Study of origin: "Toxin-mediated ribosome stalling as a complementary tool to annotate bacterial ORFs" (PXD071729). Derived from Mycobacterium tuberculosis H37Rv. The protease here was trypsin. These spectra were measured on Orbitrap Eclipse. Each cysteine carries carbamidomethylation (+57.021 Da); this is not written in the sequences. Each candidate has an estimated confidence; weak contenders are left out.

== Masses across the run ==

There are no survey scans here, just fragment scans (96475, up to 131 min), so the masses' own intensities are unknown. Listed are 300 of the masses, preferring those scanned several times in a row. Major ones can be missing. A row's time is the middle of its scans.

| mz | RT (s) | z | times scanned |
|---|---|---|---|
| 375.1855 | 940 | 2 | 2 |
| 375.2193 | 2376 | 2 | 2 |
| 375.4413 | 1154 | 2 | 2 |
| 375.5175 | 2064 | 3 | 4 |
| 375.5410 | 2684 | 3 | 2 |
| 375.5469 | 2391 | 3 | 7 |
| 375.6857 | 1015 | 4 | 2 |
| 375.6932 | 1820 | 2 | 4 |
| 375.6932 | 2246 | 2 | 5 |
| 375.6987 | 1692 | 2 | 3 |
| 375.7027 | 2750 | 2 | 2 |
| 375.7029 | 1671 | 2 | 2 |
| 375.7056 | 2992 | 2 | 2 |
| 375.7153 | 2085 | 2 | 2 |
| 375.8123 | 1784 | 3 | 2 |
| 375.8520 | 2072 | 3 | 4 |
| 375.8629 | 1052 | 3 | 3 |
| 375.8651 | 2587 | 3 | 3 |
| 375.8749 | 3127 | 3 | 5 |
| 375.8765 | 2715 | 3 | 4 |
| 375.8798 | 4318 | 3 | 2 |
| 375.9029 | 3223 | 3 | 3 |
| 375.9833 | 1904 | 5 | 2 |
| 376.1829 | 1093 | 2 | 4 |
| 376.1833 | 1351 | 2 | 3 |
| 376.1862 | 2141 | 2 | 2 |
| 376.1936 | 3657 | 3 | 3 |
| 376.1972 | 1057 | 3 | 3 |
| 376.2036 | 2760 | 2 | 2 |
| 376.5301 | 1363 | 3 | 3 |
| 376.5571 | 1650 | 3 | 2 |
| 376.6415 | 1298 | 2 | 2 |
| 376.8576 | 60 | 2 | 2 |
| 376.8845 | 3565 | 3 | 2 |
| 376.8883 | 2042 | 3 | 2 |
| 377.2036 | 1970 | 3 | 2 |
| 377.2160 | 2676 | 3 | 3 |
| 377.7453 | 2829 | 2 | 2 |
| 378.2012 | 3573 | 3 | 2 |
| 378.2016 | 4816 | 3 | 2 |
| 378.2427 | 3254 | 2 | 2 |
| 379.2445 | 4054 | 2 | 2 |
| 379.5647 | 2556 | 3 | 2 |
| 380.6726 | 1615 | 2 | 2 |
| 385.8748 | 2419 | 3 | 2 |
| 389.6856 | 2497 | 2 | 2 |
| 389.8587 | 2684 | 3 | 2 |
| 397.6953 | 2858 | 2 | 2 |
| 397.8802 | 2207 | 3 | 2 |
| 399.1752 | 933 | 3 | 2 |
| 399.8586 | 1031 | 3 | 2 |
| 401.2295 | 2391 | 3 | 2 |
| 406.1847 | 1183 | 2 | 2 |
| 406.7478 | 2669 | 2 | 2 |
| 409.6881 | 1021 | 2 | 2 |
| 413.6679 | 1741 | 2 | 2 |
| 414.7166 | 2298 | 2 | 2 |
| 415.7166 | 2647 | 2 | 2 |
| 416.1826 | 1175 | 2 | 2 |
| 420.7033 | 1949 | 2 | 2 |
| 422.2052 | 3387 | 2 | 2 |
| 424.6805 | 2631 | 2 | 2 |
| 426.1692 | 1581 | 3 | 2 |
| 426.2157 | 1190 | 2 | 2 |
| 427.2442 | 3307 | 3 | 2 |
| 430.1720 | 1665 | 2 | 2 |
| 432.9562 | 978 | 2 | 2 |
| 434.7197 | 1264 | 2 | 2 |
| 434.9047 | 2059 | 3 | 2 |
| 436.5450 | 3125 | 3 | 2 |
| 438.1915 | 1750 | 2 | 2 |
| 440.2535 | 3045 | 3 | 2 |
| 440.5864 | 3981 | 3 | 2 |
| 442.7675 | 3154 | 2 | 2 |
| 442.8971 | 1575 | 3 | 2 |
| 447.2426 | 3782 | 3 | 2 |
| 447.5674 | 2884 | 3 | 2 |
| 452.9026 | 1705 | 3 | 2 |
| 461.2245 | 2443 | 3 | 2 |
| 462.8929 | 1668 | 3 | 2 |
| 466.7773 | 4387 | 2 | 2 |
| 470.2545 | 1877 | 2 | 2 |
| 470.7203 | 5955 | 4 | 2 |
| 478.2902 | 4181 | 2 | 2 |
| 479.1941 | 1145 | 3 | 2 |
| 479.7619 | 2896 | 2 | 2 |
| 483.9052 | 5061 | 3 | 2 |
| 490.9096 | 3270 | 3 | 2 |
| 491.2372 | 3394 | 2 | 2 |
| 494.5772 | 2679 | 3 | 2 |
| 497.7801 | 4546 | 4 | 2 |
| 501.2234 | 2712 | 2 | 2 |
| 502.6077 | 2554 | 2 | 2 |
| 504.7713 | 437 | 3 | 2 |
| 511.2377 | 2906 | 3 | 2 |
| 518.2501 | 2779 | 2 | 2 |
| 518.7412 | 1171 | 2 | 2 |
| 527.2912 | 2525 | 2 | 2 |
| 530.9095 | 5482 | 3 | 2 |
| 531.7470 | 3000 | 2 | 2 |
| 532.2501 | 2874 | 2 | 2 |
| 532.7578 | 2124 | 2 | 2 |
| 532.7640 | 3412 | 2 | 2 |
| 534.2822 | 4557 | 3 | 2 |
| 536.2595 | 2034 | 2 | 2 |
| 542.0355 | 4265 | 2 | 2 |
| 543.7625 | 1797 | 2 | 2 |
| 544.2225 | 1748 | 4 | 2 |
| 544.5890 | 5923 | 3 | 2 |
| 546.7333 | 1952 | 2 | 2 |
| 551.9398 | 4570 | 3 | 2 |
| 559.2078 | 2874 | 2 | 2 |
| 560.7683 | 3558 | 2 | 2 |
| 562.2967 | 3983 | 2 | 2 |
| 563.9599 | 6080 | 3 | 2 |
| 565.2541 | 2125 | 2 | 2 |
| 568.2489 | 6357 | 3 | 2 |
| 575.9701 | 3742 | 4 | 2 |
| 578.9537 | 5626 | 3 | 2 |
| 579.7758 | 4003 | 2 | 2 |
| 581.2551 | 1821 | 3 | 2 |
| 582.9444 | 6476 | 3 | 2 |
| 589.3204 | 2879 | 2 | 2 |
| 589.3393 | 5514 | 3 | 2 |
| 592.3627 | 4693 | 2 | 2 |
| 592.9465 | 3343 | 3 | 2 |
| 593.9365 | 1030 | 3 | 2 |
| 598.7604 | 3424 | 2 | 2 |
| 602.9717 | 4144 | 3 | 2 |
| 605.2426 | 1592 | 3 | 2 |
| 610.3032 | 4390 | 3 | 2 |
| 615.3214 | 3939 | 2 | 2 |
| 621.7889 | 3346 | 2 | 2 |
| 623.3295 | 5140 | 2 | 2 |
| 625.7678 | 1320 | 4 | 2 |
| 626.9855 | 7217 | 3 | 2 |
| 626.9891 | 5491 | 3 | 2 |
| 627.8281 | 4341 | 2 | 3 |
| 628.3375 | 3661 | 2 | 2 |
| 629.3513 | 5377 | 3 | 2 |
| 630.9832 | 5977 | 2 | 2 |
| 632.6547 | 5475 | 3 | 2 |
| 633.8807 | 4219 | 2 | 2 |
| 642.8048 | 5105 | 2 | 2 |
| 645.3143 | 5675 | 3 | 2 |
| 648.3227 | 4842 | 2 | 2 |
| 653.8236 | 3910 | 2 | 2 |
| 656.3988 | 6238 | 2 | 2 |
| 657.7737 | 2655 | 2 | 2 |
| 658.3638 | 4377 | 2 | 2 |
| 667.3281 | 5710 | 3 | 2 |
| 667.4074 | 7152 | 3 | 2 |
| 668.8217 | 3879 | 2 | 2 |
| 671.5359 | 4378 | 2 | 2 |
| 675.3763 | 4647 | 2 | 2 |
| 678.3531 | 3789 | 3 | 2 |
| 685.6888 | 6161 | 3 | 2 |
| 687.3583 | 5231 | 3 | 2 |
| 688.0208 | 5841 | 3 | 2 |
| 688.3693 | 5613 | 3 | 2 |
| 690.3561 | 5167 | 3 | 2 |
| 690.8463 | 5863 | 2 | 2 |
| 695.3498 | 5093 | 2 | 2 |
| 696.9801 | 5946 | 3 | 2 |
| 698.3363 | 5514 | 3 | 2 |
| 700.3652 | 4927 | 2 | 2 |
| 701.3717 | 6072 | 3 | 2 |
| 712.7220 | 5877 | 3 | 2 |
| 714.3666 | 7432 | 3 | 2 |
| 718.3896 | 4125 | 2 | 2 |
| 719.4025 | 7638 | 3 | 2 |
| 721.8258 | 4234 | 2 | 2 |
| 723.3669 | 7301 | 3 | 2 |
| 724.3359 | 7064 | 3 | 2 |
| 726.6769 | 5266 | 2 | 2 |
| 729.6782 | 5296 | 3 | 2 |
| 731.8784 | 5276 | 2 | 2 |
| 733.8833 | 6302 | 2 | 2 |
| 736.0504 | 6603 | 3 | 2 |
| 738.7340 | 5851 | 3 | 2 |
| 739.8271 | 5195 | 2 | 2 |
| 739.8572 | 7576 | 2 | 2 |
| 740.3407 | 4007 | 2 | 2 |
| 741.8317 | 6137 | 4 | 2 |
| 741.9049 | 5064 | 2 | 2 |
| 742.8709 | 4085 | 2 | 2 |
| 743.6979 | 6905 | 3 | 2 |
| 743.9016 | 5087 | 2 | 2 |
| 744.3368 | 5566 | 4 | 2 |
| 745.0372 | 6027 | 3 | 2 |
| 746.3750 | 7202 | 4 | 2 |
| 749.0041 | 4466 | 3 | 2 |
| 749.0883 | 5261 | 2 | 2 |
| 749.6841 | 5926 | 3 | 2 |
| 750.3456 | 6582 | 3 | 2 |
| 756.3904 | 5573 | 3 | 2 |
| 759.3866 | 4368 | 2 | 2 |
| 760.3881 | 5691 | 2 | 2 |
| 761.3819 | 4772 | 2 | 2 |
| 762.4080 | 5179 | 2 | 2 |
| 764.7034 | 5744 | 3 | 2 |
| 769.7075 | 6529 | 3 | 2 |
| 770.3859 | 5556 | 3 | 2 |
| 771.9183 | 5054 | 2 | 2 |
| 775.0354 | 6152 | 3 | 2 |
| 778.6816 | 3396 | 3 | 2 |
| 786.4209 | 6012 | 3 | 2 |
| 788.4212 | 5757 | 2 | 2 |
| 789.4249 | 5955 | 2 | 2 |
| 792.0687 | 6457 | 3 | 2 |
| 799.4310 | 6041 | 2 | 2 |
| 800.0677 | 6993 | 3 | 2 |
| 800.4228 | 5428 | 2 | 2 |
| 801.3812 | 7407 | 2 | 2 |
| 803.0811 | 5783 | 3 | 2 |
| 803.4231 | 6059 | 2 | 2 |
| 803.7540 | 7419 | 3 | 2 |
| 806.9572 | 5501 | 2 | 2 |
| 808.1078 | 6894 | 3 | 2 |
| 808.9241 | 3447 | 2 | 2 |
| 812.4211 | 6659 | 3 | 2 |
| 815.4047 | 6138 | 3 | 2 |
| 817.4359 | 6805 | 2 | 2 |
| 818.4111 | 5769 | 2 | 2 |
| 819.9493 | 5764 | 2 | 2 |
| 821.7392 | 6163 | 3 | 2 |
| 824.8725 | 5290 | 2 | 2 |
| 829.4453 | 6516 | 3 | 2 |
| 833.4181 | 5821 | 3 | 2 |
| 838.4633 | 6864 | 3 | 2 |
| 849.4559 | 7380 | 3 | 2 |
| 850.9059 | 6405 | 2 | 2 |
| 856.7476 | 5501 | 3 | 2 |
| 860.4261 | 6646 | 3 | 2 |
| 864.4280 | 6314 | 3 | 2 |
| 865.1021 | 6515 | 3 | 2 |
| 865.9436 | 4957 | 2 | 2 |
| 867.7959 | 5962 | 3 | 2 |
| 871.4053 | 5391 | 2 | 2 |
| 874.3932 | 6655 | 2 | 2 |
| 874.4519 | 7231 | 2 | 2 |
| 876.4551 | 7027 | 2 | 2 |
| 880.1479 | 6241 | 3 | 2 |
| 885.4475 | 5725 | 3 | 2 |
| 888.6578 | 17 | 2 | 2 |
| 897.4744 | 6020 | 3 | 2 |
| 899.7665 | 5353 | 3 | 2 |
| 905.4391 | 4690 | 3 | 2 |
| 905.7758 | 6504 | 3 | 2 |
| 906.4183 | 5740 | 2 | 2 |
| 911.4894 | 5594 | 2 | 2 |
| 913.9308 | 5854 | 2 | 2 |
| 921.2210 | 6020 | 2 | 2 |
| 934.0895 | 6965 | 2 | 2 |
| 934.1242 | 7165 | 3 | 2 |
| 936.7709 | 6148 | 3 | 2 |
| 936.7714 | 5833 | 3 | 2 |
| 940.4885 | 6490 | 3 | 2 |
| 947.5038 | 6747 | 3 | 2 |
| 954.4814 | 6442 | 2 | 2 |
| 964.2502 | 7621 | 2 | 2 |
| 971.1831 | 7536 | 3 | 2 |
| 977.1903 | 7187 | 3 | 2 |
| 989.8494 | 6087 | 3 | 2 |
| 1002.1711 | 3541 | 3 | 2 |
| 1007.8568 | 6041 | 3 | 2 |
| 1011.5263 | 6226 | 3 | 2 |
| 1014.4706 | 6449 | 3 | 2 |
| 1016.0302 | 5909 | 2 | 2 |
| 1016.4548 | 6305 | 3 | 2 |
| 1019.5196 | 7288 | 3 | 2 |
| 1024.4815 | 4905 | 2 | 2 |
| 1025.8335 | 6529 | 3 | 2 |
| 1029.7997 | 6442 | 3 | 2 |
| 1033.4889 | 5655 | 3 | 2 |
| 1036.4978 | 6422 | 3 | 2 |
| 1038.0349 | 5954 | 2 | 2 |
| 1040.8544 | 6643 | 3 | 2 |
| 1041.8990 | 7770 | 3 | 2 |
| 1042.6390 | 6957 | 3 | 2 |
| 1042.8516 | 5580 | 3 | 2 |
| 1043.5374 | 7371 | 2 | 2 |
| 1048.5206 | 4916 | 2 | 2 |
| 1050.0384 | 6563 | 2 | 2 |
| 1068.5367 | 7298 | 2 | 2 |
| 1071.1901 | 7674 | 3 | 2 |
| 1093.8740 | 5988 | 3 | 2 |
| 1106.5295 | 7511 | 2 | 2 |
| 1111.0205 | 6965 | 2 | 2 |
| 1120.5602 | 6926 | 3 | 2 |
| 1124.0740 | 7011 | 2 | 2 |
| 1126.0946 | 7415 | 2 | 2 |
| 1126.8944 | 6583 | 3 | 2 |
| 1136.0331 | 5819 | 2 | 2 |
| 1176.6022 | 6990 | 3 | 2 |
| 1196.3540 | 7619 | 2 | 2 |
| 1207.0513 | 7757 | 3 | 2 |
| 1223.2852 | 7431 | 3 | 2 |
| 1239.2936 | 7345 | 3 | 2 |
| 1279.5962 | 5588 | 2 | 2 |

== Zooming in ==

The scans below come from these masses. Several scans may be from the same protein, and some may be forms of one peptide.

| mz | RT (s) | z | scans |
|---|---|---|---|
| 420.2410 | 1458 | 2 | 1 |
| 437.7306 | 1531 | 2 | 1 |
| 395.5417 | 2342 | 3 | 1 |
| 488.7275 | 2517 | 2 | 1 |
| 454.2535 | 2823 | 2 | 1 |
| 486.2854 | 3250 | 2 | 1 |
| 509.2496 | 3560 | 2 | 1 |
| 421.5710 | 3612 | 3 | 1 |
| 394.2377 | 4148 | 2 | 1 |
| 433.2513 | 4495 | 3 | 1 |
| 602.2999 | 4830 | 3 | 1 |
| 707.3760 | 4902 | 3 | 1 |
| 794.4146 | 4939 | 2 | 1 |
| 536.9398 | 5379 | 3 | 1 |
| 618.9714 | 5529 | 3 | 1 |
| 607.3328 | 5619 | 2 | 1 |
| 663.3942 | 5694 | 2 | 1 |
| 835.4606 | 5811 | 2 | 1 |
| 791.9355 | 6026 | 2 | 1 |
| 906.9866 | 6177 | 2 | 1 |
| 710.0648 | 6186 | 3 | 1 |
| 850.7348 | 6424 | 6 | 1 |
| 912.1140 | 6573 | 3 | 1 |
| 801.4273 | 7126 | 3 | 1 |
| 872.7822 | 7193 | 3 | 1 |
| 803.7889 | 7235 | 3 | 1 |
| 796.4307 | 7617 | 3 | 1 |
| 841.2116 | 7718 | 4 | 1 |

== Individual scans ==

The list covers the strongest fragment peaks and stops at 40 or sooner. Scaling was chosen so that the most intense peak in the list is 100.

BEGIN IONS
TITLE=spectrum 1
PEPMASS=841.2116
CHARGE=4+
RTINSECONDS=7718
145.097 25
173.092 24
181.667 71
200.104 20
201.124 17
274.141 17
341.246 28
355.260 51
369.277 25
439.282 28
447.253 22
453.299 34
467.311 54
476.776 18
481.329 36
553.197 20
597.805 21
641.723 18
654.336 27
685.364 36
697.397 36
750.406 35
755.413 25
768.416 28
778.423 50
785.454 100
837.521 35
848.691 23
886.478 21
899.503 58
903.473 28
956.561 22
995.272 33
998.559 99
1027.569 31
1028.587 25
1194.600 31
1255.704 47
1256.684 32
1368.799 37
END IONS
Matched peaks:
- 145.10: a2
- 173.09: b2
- 201.12: y2-NH3
- 274.14: b3
- 447.25: y4
- 697.40: b8
- 750.41: b9-H2O
- 768.42: b9
- 785.45: y8
- 899.50: y9
- 998.56: y10
- 1255.70: y13
- 1368.80: y14
Hits: {"TATPLAAAAIAQLEAEGVDTVIGTVVNPAGLTQAK": "90%"}

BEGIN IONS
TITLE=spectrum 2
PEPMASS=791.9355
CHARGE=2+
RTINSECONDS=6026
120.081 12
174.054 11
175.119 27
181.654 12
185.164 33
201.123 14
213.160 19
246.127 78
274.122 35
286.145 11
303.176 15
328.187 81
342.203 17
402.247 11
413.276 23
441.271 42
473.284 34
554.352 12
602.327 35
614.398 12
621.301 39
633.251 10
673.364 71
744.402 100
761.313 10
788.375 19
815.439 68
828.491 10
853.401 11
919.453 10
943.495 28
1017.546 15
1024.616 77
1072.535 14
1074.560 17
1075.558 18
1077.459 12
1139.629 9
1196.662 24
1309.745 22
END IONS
Matched peaks:
- 175.12: y1
- 246.13: a2
- 274.12: b2
- 614.40: y6
- 828.49: y8
- 1024.62: y10
- 1196.66: y12
- 1309.75: y13
Hits: {"CILGDPVVDAVVAVR": "99%"}

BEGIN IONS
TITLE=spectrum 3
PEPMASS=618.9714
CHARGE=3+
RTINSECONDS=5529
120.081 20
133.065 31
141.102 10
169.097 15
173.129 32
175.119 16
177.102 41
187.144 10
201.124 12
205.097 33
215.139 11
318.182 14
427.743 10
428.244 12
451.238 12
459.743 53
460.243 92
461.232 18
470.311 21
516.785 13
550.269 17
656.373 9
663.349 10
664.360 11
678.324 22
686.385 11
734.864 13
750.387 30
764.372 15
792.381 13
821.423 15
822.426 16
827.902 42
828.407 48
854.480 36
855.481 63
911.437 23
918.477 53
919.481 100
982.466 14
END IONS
Matched peaks:
- 120.08: imm F
- 173.13: a2
- 175.12: y1
- 201.12: b2
- 461.23: y7²⁺
- 678.32: y11²⁺
- 734.86: y12²⁺
- 792.38: y13²⁺
- 827.90: y14²⁺
- 828.41: y14²⁺ M+1
Hits: {"SIADIFATDGEQEFRR": "90%"}
Apparently also in the isolation window: GFLPASLVEM(+15.99)R (2+, m/z 618.33): b2 205.10, b3 318.18, y4 550.27, y5 663.35, b7 686.39, y6 750.39, y7 821.42, y8 918.48

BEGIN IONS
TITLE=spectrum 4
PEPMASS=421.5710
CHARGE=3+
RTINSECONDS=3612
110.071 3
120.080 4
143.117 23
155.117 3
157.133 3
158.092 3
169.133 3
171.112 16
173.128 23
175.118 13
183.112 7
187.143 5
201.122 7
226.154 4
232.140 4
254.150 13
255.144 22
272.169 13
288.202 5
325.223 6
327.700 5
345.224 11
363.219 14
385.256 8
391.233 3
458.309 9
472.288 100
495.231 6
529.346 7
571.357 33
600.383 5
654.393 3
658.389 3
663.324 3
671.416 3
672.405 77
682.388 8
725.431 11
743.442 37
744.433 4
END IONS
Matched peaks:
- 110.07: imm H
- 158.09: y1-NH3
- 175.12: y1
- 232.14: y2
- 327.70: y7-NH3²⁺
- 345.22: y3
- 458.31: y4
- 495.23: b5
- 529.35: y5
- 600.38: y6
- 654.39: y7-NH3
- 663.32: b7
- 671.42: y7
Hits: {"AHQTGPAAALLGR": "90%"}
Apparently also in the isolation window: VATVSLPR (2+, m/z 421.76): b2 171.11, y3 385.26, y4 472.29, y5 571.36, y6 672.41, y7 743.44

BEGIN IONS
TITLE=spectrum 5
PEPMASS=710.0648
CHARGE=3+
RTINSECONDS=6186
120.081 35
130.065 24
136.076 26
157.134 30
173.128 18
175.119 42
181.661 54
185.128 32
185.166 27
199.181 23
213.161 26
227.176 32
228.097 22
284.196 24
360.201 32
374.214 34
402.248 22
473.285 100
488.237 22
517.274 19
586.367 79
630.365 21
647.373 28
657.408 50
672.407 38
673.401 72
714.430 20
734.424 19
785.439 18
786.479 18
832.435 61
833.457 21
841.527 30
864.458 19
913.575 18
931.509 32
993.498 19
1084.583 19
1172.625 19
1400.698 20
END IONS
Matched peaks:
- 157.13: a2
- 185.13: b2
- 284.20: b3
- 672.41: y8
- 832.44: y9
- 931.51: y10
- 1084.58: b12
- 1172.63: y12
Hits: {"IAVIGTGSTGVQLVCGLAGVAGK": "90%"}
Apparently also in the isolation window: SSALEVSCPGPEAALALVGAAR (3+, m/z 709.37): y1 175.12, y4 374.21, y5 473.29, b5 488.24, y6 586.37, y7 657.41, y9 841.53

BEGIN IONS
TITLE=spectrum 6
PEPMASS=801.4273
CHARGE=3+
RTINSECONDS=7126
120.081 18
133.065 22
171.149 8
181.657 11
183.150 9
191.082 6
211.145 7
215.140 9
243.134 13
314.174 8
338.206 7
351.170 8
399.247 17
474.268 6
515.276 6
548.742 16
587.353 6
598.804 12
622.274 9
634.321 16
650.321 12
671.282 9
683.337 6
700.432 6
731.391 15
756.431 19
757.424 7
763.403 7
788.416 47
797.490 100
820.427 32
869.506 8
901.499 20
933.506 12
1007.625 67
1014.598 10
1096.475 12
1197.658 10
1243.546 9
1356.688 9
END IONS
Matched peaks:
- 171.15: a2
- 314.17: b3
- 351.17: y3
- 650.32: y6
- 683.34: b7
- 756.43: y8-CH4SO
- 763.40: y7
- 820.43: y8
- 933.51: y9
- 1356.69: b14
Hits: {"VVDPSANPYLASAAILGLALDGM(+15.99)K": "90%"}
Apparently also in the isolation window: GDFDHVPEQAFFLIGGLDDLAK (3+, m/z 802.07): b6 671.28, y7 731.39, y8 788.42, y9 901.50, b10 1096.48, b11 1243.55

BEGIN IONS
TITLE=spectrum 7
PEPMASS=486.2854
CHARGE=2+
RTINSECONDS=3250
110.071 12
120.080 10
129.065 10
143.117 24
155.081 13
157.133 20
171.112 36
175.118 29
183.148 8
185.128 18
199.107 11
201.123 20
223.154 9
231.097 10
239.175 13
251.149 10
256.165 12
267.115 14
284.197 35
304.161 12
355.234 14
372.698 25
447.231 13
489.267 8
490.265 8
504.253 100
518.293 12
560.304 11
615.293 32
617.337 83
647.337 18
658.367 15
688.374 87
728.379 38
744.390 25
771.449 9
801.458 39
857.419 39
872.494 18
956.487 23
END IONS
Matched peaks:
- 129.07: GA internal
- 143.12: a2
- 157.13: AL-CO internal
- 171.11: b2
- 175.12: y1
- 185.13: AL internal
- 256.17: ALA internal
- 284.20: b3
- 355.23: b4
- 447.23: y5
- 504.25: y6
- 617.34: y7
- 688.37: y8
- 801.46: y9
- 872.49: y10
Hits: {"VALALGSGGAR": "99%"}

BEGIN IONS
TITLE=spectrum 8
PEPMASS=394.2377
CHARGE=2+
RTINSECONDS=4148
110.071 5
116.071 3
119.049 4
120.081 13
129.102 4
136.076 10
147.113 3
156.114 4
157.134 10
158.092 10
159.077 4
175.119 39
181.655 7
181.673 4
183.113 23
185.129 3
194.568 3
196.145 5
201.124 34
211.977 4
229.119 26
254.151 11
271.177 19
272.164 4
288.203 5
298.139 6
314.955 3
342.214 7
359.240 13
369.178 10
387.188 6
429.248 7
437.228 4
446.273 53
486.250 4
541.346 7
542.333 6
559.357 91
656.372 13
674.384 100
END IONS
Matched peaks:
- 157.13: AL-CO internal
- 158.09: y1-NH3
- 159.08: SA internal
- 175.12: y1
- 185.13: AL internal
- 201.12: a2
- 229.12: b2
- 271.18: y2-NH3
- 288.20: y2
- 342.21: y3-NH3
- 359.24: y3
- 387.19: DLSA internal
- 429.25: y4-NH3
- 446.27: y4
- 541.35: y5-H2O
- 542.33: y5-NH3
- 559.36: y5
- 656.37: y6-H2O
- 674.38: y6
Hits: {"IDLSALR": "99%"}

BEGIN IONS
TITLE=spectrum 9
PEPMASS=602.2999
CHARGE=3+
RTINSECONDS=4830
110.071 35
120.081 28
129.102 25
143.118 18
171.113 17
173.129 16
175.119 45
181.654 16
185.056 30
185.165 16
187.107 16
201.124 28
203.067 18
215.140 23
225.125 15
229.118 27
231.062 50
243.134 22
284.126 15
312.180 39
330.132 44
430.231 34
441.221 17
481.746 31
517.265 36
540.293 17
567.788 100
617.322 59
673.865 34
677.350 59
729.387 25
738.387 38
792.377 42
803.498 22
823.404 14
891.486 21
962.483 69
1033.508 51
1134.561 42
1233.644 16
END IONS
Matched peaks:
- 110.07: imm H
- 143.12: GI-CO internal
- 171.11: GI internal
- 173.13: VT-CO internal
- 175.12: y1
- 201.12: VT internal
- 203.07: a2
- 215.14: EL-CO internal
- 225.13: EL-H2O internal
- 229.12: VE internal
- 231.06: b2
- 243.13: EL internal
- 312.18: y2
- 330.13: b3
- 441.22: y3
- 481.75: y8²⁺
- 517.27: y9²⁺
- 540.29: y4
- 567.79: y10²⁺
- 617.32: y11²⁺
- 673.87: y12²⁺
- 677.35: y5
- 729.39: y13-H2O²⁺
- 738.39: y13²⁺
- 792.38: y6
- 962.48: y8
- 1134.56: y10
- 1233.64: y11
Hits: {"DDVELVTAGIDHVEHR": "99%"}

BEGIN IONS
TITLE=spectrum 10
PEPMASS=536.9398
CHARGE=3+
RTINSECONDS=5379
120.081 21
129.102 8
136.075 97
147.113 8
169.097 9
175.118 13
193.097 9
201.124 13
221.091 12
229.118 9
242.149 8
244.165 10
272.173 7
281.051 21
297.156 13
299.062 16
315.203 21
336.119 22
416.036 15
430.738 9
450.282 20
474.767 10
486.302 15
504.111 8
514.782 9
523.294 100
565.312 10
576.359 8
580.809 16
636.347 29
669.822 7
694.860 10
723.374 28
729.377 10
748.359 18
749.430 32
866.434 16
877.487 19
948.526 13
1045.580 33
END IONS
Matched peaks:
- 120.08: imm F
- 136.08: imm Y
- 169.10: PA internal
- 175.12: y1
- 193.10: a2
- 201.12: DL-CO internal
- 221.09: b2
- 229.12: DL internal
- 242.15: QL internal
- 297.16: PAQ internal
- 336.12: b3
- 430.74: y7-NH3²⁺
- 450.28: y3
- 474.77: y8²⁺
- 514.78: y9-NH3²⁺
- 523.29: y9²⁺
- 565.31: y4
- 580.81: y10²⁺
- 636.35: y5
- 694.86: y12²⁺
- 723.37: y13²⁺
- 749.43: y6
- 877.49: y7
- 948.53: y8
- 1045.58: y9
Hits: {"YGDLDPAQLADKFR": "99%"}

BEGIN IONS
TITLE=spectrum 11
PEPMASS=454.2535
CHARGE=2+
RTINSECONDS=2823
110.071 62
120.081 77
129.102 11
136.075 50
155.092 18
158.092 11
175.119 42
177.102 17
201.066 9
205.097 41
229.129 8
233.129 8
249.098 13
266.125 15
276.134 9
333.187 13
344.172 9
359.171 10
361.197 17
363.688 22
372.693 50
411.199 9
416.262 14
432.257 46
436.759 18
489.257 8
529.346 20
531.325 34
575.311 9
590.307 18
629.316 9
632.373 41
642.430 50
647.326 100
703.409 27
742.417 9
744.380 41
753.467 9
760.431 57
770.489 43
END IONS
Matched peaks:
- 120.08: imm F
- 158.09: y1-NH3
- 175.12: y1
- 177.10: a2
- 205.10: b2
- 229.13: y2-NH3
- 276.13: b3
- 333.19: y3
- 359.17: b4-H2O
- 432.26: y4
- 531.33: y5
- 632.37: y6
- 703.41: y7
- 742.42: y8-H2O
- 760.43: y8
Hits: {"FGATVVSAR": "99%"}
Apparently also in the isolation window: YPGTQWR (2+, m/z 454.22): y2 361.20, y3 489.26, y4 590.31, y5 647.33, y6 744.38

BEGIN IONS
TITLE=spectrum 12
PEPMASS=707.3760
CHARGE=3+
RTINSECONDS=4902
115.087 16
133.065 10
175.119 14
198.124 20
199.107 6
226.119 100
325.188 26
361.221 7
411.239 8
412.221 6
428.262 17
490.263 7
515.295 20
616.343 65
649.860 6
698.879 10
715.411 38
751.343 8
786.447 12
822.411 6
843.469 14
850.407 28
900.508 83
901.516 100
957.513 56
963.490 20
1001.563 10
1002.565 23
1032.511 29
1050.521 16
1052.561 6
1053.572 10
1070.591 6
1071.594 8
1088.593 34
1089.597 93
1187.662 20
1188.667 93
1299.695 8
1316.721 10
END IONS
Matched peaks:
- 115.09: a2
- 175.12: y1
- 411.24: y4-NH3
- 428.26: y4
- 515.30: y5
- 616.34: y6
- 715.41: y7
- 751.34: b8
- 786.45: y8
- 822.41: a9
- 843.47: y9
- 850.41: b9
- 957.51: y11
- 963.49: b10
- 1032.51: b11-H2O
- 1050.52: b11
- 1053.57: y12-NH3
- 1070.59: y12
Hits: {"AALADHDGVLSLGGGAVTSPGVR": "99%"}

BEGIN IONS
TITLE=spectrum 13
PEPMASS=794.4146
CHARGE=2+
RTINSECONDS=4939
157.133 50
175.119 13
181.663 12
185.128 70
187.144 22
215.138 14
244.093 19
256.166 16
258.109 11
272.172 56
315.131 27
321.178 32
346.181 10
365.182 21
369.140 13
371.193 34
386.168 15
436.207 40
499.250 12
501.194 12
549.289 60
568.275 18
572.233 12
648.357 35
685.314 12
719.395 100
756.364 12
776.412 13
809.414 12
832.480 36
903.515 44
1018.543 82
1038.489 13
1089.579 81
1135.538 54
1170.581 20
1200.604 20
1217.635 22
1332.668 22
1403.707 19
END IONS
Matched peaks:
- 157.13: a2
- 185.13: b2
- 244.09: DQ internal
- 256.17: b3
- 258.11: AAD internal
- 315.13: ADQ internal
- 321.18: y3
- 371.19: b4
- 386.17: AADQ internal
- 436.21: y4
- 499.25: b5
- 549.29: y5
- 648.36: y6
- 685.31: b7
- 719.40: y7
- 832.48: y8
- 903.52: y9
- 1018.54: y10
- 1089.58: y11
- 1200.60: y12-NH3
- 1217.64: y12
- 1332.67: y13
- 1403.71: y14
Hits: {"LAADQADAIAVLDSSK": "99%"}

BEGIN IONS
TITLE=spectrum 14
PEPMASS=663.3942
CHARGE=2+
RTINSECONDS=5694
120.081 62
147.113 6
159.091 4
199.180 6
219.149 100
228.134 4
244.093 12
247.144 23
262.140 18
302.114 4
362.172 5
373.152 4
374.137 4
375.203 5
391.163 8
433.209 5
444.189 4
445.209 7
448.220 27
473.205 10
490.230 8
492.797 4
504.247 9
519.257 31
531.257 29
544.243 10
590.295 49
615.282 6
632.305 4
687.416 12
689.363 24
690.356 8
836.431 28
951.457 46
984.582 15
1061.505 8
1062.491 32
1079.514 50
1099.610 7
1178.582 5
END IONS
Matched peaks:
- 199.18: a2
- 492.80: y10²⁺
- 687.42: y7
- 984.58: y10
- 1099.61: y11
Hits: {"LLDPSISAAGILR": "90%"}
Apparently also in the isolation window: FVQDFVAAWDK (2+, m/z 663.33): y1 147.11, b2 247.14, y2 262.14, b3 375.20, y3 448.22, b4 490.23, y4 519.26, y5 590.30, y6 689.36, y7 836.43, y8 951.46, y9 1079.51, y10 1178.58

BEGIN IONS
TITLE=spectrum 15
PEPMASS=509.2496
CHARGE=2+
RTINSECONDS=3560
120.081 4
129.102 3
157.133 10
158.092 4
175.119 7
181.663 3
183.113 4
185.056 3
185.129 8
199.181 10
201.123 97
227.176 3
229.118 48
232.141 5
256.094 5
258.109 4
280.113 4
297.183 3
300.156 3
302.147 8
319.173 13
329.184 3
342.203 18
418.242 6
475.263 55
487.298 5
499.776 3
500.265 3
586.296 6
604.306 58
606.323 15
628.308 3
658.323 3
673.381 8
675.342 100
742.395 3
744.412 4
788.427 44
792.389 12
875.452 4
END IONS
Matched peaks: no ion series assigned
Hits: not identified
Several fragments fit a peptide of similar m/z: DLLAEGVSGR (2+, m/z 508.77): y1 175.12, b2 229.12, y2 232.14, y3 319.17, b3 342.20, y4 418.24, y5 475.26, y6 604.31, y7 675.34, y8 788.43

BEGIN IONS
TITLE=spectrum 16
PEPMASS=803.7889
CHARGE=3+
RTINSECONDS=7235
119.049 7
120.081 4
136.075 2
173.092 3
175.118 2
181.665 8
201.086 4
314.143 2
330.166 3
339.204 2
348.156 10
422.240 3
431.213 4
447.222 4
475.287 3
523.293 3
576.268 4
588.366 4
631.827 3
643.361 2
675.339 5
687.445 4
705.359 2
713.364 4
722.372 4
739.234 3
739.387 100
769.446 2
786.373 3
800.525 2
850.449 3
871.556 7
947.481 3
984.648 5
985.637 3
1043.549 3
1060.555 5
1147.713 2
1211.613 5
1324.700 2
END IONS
Matched peaks:
- 136.08: imm Y
- 422.24: b5
- 475.29: y5
- 523.29: b6
- 588.37: y6
- 687.45: y7
- 705.36: b8-NH3
- 722.37: b8
- 800.53: y8
- 850.45: b9
- 871.56: y9
- 984.65: y10
- 1147.71: y11
Hits: {"PGGPLTAQQVGQQYLAIVLGGITK": "90%"}

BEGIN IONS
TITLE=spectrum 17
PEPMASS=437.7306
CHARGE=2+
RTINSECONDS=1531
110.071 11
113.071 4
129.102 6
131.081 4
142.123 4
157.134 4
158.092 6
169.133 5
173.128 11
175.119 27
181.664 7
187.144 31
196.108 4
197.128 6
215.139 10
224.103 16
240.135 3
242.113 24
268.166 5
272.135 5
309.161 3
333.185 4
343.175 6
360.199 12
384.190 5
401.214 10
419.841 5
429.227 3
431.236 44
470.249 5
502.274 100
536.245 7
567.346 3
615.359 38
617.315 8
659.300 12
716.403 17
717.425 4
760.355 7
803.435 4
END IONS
Matched peaks:
- 110.07: imm H
- 131.08: a2
- 158.09: y1-NH3
- 175.12: y1
- 240.14: b3-H2O
- 309.16: y5²⁺
- 333.19: y3
- 470.25: y4
- 617.32: y5
Hits: {"GTVFHSAR": "90%"}
Apparently also in the isolation window: ASTLAAANR (2+, m/z 437.74): y3 360.20, y4 431.24, y5 502.27, y6 615.36, y7 716.40, y8 803.44

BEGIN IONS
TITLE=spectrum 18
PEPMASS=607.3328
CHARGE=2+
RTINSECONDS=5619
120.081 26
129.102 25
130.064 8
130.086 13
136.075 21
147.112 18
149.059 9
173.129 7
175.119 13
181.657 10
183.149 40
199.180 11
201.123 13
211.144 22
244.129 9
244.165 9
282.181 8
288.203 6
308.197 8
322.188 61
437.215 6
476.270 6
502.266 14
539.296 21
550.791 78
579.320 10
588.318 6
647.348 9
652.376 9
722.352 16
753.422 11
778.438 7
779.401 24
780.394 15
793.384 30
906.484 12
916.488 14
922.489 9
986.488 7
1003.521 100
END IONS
Matched peaks:
- 120.08: imm F
- 175.12: y1
- 183.15: a2
- 211.14: b2
- 282.18: PIA internal
- 308.20: b3
- 322.19: y2
- 437.22: y3
- 502.27: y9²⁺
- 550.79: y10²⁺
- 722.35: y6
- 793.38: y7
- 986.49: y9-NH3
- 1003.52: y9
Hits: {"IPPIAGLDDFR": "99%"}

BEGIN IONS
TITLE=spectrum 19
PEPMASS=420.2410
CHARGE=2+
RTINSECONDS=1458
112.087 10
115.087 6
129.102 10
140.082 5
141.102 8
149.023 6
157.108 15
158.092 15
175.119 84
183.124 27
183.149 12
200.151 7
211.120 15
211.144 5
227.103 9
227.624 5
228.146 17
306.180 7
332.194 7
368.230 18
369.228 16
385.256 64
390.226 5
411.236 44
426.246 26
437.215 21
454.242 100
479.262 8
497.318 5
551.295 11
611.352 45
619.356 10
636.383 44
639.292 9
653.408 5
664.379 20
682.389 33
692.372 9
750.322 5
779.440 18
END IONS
Matched peaks:
- 112.09: imm R-NH3
- 157.11: y1-H2O
- 158.09: y1-NH3
- 175.12: y1
- 369.23: y3
- 411.24: precursor-H2O²⁺
- 497.32: y4
- 636.38: y6-NH3
- 653.41: y6
Hits: {"DAGVKPPR": "98%"}
Apparently also in the isolation window: RAPEPIR (2+, m/z 419.75): b2 228.15, y3 385.26, b4 454.24, b5 551.30, y5 611.35, b6 664.38, y6 682.39

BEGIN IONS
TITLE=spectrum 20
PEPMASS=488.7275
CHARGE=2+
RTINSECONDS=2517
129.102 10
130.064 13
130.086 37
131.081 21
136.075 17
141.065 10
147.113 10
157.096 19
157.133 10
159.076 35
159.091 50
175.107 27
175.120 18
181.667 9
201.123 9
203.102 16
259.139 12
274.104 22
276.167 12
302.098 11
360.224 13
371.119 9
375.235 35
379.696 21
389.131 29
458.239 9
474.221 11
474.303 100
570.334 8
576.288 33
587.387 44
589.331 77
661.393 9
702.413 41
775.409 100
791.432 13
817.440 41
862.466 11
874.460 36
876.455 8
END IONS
Matched peaks:
- 159.08: a2
- 159.09: imm W
- 175.12: y1
- 274.10: a3
- 302.10: b3
- 576.29: y5
Hits: {"ADDVGGTWR": "90%"}
Apparently also in the isolation window: TGDDIVVTR (2+, m/z 488.26): y2 276.17, y3 375.24, b4 389.13, y4 474.30, y5 587.39, y6 702.41, y7 817.44, y8 874.46

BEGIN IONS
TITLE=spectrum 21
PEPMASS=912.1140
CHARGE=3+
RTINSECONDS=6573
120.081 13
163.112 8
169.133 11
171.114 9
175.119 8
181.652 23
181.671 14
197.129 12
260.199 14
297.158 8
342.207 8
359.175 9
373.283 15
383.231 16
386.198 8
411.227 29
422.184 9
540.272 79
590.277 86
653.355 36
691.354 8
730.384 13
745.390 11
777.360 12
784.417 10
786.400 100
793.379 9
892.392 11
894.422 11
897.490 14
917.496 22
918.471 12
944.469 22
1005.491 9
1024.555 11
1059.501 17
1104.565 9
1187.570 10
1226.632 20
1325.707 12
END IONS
Matched peaks:
- 120.08: imm F
- 175.12: y1
- 297.16: APAG internal
- 422.18: y3
- 590.28: y5
- 786.40: y7
- 897.49: b9
- 944.47: y9
- 1059.50: y10
- 1187.57: y11
Hits: {"IIGDGLAWAPAGFFEQDGTPVPACSR picked at isotope +2": "90%"}

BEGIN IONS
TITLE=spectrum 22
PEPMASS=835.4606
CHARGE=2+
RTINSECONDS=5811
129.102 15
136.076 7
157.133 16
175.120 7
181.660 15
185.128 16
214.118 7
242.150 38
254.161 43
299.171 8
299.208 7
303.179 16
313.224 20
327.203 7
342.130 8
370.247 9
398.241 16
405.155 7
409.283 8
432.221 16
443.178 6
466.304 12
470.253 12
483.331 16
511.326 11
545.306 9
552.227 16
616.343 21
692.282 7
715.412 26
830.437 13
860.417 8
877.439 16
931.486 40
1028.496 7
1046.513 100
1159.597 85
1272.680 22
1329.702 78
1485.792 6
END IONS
Matched peaks:
- 157.13: a2
- 175.12: y1
- 185.13: b2
- 214.12: GVG internal
- 242.15: b3
- 303.18: y2
- 327.20: LGVG internal
- 370.25: a5
- 398.24: b5
- 432.22: y3
- 483.33: a6
- 511.33: b6
- 545.31: y4
- 616.34: y5
- 715.41: y6
- 830.44: y7
- 931.49: y8
- 1028.50: y9-H2O
- 1046.51: y9
- 1159.60: y10
- 1272.68: y11
- 1329.70: y12
- 1485.79: y14
Hits: {"ALGVGLLDTDVAIEQR": "99%"}

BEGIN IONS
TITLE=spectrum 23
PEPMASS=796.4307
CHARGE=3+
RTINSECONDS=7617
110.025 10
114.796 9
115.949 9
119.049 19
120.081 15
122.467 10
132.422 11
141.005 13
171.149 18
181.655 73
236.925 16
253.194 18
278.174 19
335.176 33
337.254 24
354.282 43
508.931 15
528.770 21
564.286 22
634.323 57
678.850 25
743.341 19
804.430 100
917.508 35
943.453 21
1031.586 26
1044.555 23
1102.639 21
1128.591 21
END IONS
Matched peaks:
- 171.15: a2
- 335.18: y3
- 634.32: y6
- 804.43: y8
- 917.51: y9
- 943.45: b9
Hits: {"VVDPSANPYLASAAILGLALDGMK picked at isotope +1": "60%"}

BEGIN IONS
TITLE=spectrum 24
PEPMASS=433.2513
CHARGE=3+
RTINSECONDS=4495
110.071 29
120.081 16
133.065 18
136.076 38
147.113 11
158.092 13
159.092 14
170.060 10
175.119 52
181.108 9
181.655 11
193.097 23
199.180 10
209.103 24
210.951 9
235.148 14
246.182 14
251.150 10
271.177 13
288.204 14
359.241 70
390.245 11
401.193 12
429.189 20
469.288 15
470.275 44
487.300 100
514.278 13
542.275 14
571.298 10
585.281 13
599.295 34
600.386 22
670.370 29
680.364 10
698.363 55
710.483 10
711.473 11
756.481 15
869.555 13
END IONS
Matched peaks:
- 110.07: imm H
- 136.08: imm Y
- 158.09: y1-NH3
- 175.12: y1
- 181.11: AH-CO internal
- 193.10: a2
- 209.10: AH internal
- 251.15: HI internal
- 271.18: y2-NH3
- 288.20: y2
- 359.24: y3
- 401.19: a4
- 429.19: b4
- 469.29: y4-H2O
- 470.28: y4-NH3
- 487.30: y4
- 514.28: a5
- 542.28: b5
- 571.30: a6
- 599.30: b6
- 600.39: y5
- 670.37: a7
- 698.36: b7
- 756.48: y7
- 869.56: y8
Hits: {"GYAHIGVIQALR": "99%"}

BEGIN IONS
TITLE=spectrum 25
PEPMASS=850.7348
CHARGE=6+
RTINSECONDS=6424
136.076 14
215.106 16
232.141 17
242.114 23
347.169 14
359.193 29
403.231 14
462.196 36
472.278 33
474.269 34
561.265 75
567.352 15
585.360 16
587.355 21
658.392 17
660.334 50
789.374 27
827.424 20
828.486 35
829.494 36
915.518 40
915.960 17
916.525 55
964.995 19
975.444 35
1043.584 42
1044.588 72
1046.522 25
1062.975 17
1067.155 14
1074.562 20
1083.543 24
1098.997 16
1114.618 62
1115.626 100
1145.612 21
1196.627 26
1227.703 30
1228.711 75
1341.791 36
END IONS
Matched peaks: no ion series assigned
Hits: no reliable match
Several fragments fit a peptide of similar m/z: STAVLLAQSGLALALDR (2+, m/z 849.99): b4 359.19, y3 403.23, b5 472.28, y4 474.27, b6 585.36, y5 587.36, y6 658.39, y10 1043.58, y11 1114.62, y12 1227.70

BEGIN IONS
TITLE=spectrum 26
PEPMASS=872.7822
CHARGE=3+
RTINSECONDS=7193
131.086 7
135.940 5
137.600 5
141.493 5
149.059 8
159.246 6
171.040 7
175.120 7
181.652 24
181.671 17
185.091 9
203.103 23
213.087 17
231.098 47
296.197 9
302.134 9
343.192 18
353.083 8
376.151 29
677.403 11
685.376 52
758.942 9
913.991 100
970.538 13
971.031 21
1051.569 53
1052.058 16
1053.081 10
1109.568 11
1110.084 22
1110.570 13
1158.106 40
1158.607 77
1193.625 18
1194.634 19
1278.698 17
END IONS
Matched peaks:
- 175.12: y1
- 203.10: a2
- 213.09: b2-H2O
- 231.10: b2
- 296.20: PVV internal
- 302.13: b3
- 343.19: y6²⁺
- 376.15: PDY internal
- 685.38: y6
- 913.99: y17²⁺
- 970.54: y18²⁺
- 1052.06: y19²⁺
- 1109.57: y20²⁺
- 1158.11: y21²⁺
- 1158.61: y21²⁺ M+1
- 1193.63: y22²⁺
Hits: {"TEAPDYLPVVLEFAATVDPEAGRR": "90%"}

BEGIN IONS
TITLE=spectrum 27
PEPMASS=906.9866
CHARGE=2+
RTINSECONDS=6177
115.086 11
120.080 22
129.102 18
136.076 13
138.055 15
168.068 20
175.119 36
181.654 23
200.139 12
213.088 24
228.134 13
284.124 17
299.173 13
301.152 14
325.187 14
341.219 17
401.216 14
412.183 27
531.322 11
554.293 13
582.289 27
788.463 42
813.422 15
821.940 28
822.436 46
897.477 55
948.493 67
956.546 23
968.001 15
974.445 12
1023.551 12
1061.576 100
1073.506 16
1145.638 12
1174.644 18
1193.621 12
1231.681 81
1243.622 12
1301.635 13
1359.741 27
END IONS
Matched peaks:
- 175.12: y1
- 213.09: PD internal
- 284.12: PDA internal
- 299.17: QGI internal
- 412.18: PDAQ internal
- 531.32: y5
- 554.29: a6
- 582.29: b6
- 788.46: y8
- 813.42: y16-NH3²⁺
- 948.49: y9
- 1061.58: y10
- 1231.68: y12
- 1359.74: y13
Hits: {"GLPDAQGILCGSIVSGLR": "99%"}

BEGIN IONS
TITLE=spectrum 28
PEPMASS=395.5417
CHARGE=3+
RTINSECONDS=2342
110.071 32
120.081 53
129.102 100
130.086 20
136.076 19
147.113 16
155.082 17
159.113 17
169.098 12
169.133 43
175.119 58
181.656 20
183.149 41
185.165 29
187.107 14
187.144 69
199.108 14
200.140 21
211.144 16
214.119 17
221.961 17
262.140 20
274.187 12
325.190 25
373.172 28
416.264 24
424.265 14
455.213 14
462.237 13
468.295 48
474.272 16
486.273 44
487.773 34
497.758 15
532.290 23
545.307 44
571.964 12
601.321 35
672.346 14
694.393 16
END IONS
Matched peaks: no ion series assigned
Hits: no confident match

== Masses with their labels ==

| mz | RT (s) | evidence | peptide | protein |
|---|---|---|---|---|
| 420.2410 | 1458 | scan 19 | DAGVKPPR | narJ |
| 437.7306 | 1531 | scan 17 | GTVFHSAR | Rv0892 |
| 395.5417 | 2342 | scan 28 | unlabelled | - |
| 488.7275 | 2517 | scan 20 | ADDVGGTWR | Rv0892 |
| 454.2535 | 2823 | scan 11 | FGATVVSAR | Rv0892 |
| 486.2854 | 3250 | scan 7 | VALALGSGGAR | Rv1063c |
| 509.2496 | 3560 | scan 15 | unlabelled | - |
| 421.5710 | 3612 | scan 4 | AHQTGPAAALLGR | narJ |
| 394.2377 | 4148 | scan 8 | IDLSALR | glnA3 |
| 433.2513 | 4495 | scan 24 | GYAHIGVIQALR | Rv1063c |
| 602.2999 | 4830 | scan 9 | DDVELVTAGIDHVEHR | Rv0892 |
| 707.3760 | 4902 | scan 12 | AALADHDGVLSLGGGAVTSPGVR | aroK |
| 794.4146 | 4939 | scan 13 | LAADQADAIAVLDSSK | glnA3 |
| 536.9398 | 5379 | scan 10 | YGDLDPAQLADKFR | glnA3 |
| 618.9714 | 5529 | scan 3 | SIADIFATDGEQEFRR | aroK |
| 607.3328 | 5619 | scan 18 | IPPIAGLDDFR | Rv0892 |
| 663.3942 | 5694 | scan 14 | LLDPSISAAGILR | Rv1063c |
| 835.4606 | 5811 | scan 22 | ALGVGLLDTDVAIEQR | aroK |
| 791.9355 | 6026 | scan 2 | CILGDPVVDAVVAVR | glnA3 |
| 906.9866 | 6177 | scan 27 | GLPDAQGILCGSIVSGLR | glnA3 |
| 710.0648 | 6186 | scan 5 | IAVIGTGSTGVQLVCGLAGVAGK | Rv0892 |
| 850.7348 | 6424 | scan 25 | unlabelled | - |
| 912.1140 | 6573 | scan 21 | IIGDGLAWAPAGFFEQDGTPVPACSR picked at isotope +2 | glnA3 |
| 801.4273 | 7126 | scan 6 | VVDPSANPYLASAAILGLALDGM(+15.99)K | glnA3 |
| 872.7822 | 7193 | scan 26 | TEAPDYLPVVLEFAATVDPEAGRR | narJ |
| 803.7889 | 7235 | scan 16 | PGGPLTAQQVGQQYLAIVLGGITK | kstR2 |
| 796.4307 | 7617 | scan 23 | VVDPSANPYLASAAILGLALDGMK picked at isotope +1 (uncertain) | glnA3, if the peptide is right |
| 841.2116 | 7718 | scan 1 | TATPLAAAAIAQLEAEGVDTVIGTVVNPAGLTQAK | glnA3 |

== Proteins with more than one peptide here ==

- Scans 1, 2, 6, 8, 10, 13, 21 and 27: 8 peptides of Probable glutamine synthetase GlnA3 (Glutamine synthase) (GS-I) (glnA3, O07752). These scans cover residues 2-36, 83-115, 282-299, 340-363, 392-407, 411-425 and 432-445 of its 450 residues. Scan 23 may belong here too.
- Scans 3, 12 and 22: 3 peptides of Shikimate kinase (aroK, P9WPY3). These scans cover residues 25-40, 44-59 and 67-89 of its 176 residues.
- Scans 4, 19 and 26: 3 peptides of Probable respiratory nitrate reductase (Delta chain) NarJ (narJ, O06561). These scans cover residues 28-40 and 95-126 of its 201 residues.
- Scans 5, 9, 11, 17, 18 and 20: 6 peptides of Uncharacterized monooxygenase Rv0892 (Rv0892, P9WNG1). These scans cover residues 38-46, 101-109, 142-160, 172-194 and 300-315 of its 495 residues.
- Scans 7, 14 and 24: 3 peptides of Uncharacterized NTE family protein Rv1063c (Rv1063c, P9WIY9). These scans cover residues 17-39 and 84-96 of its 360 residues.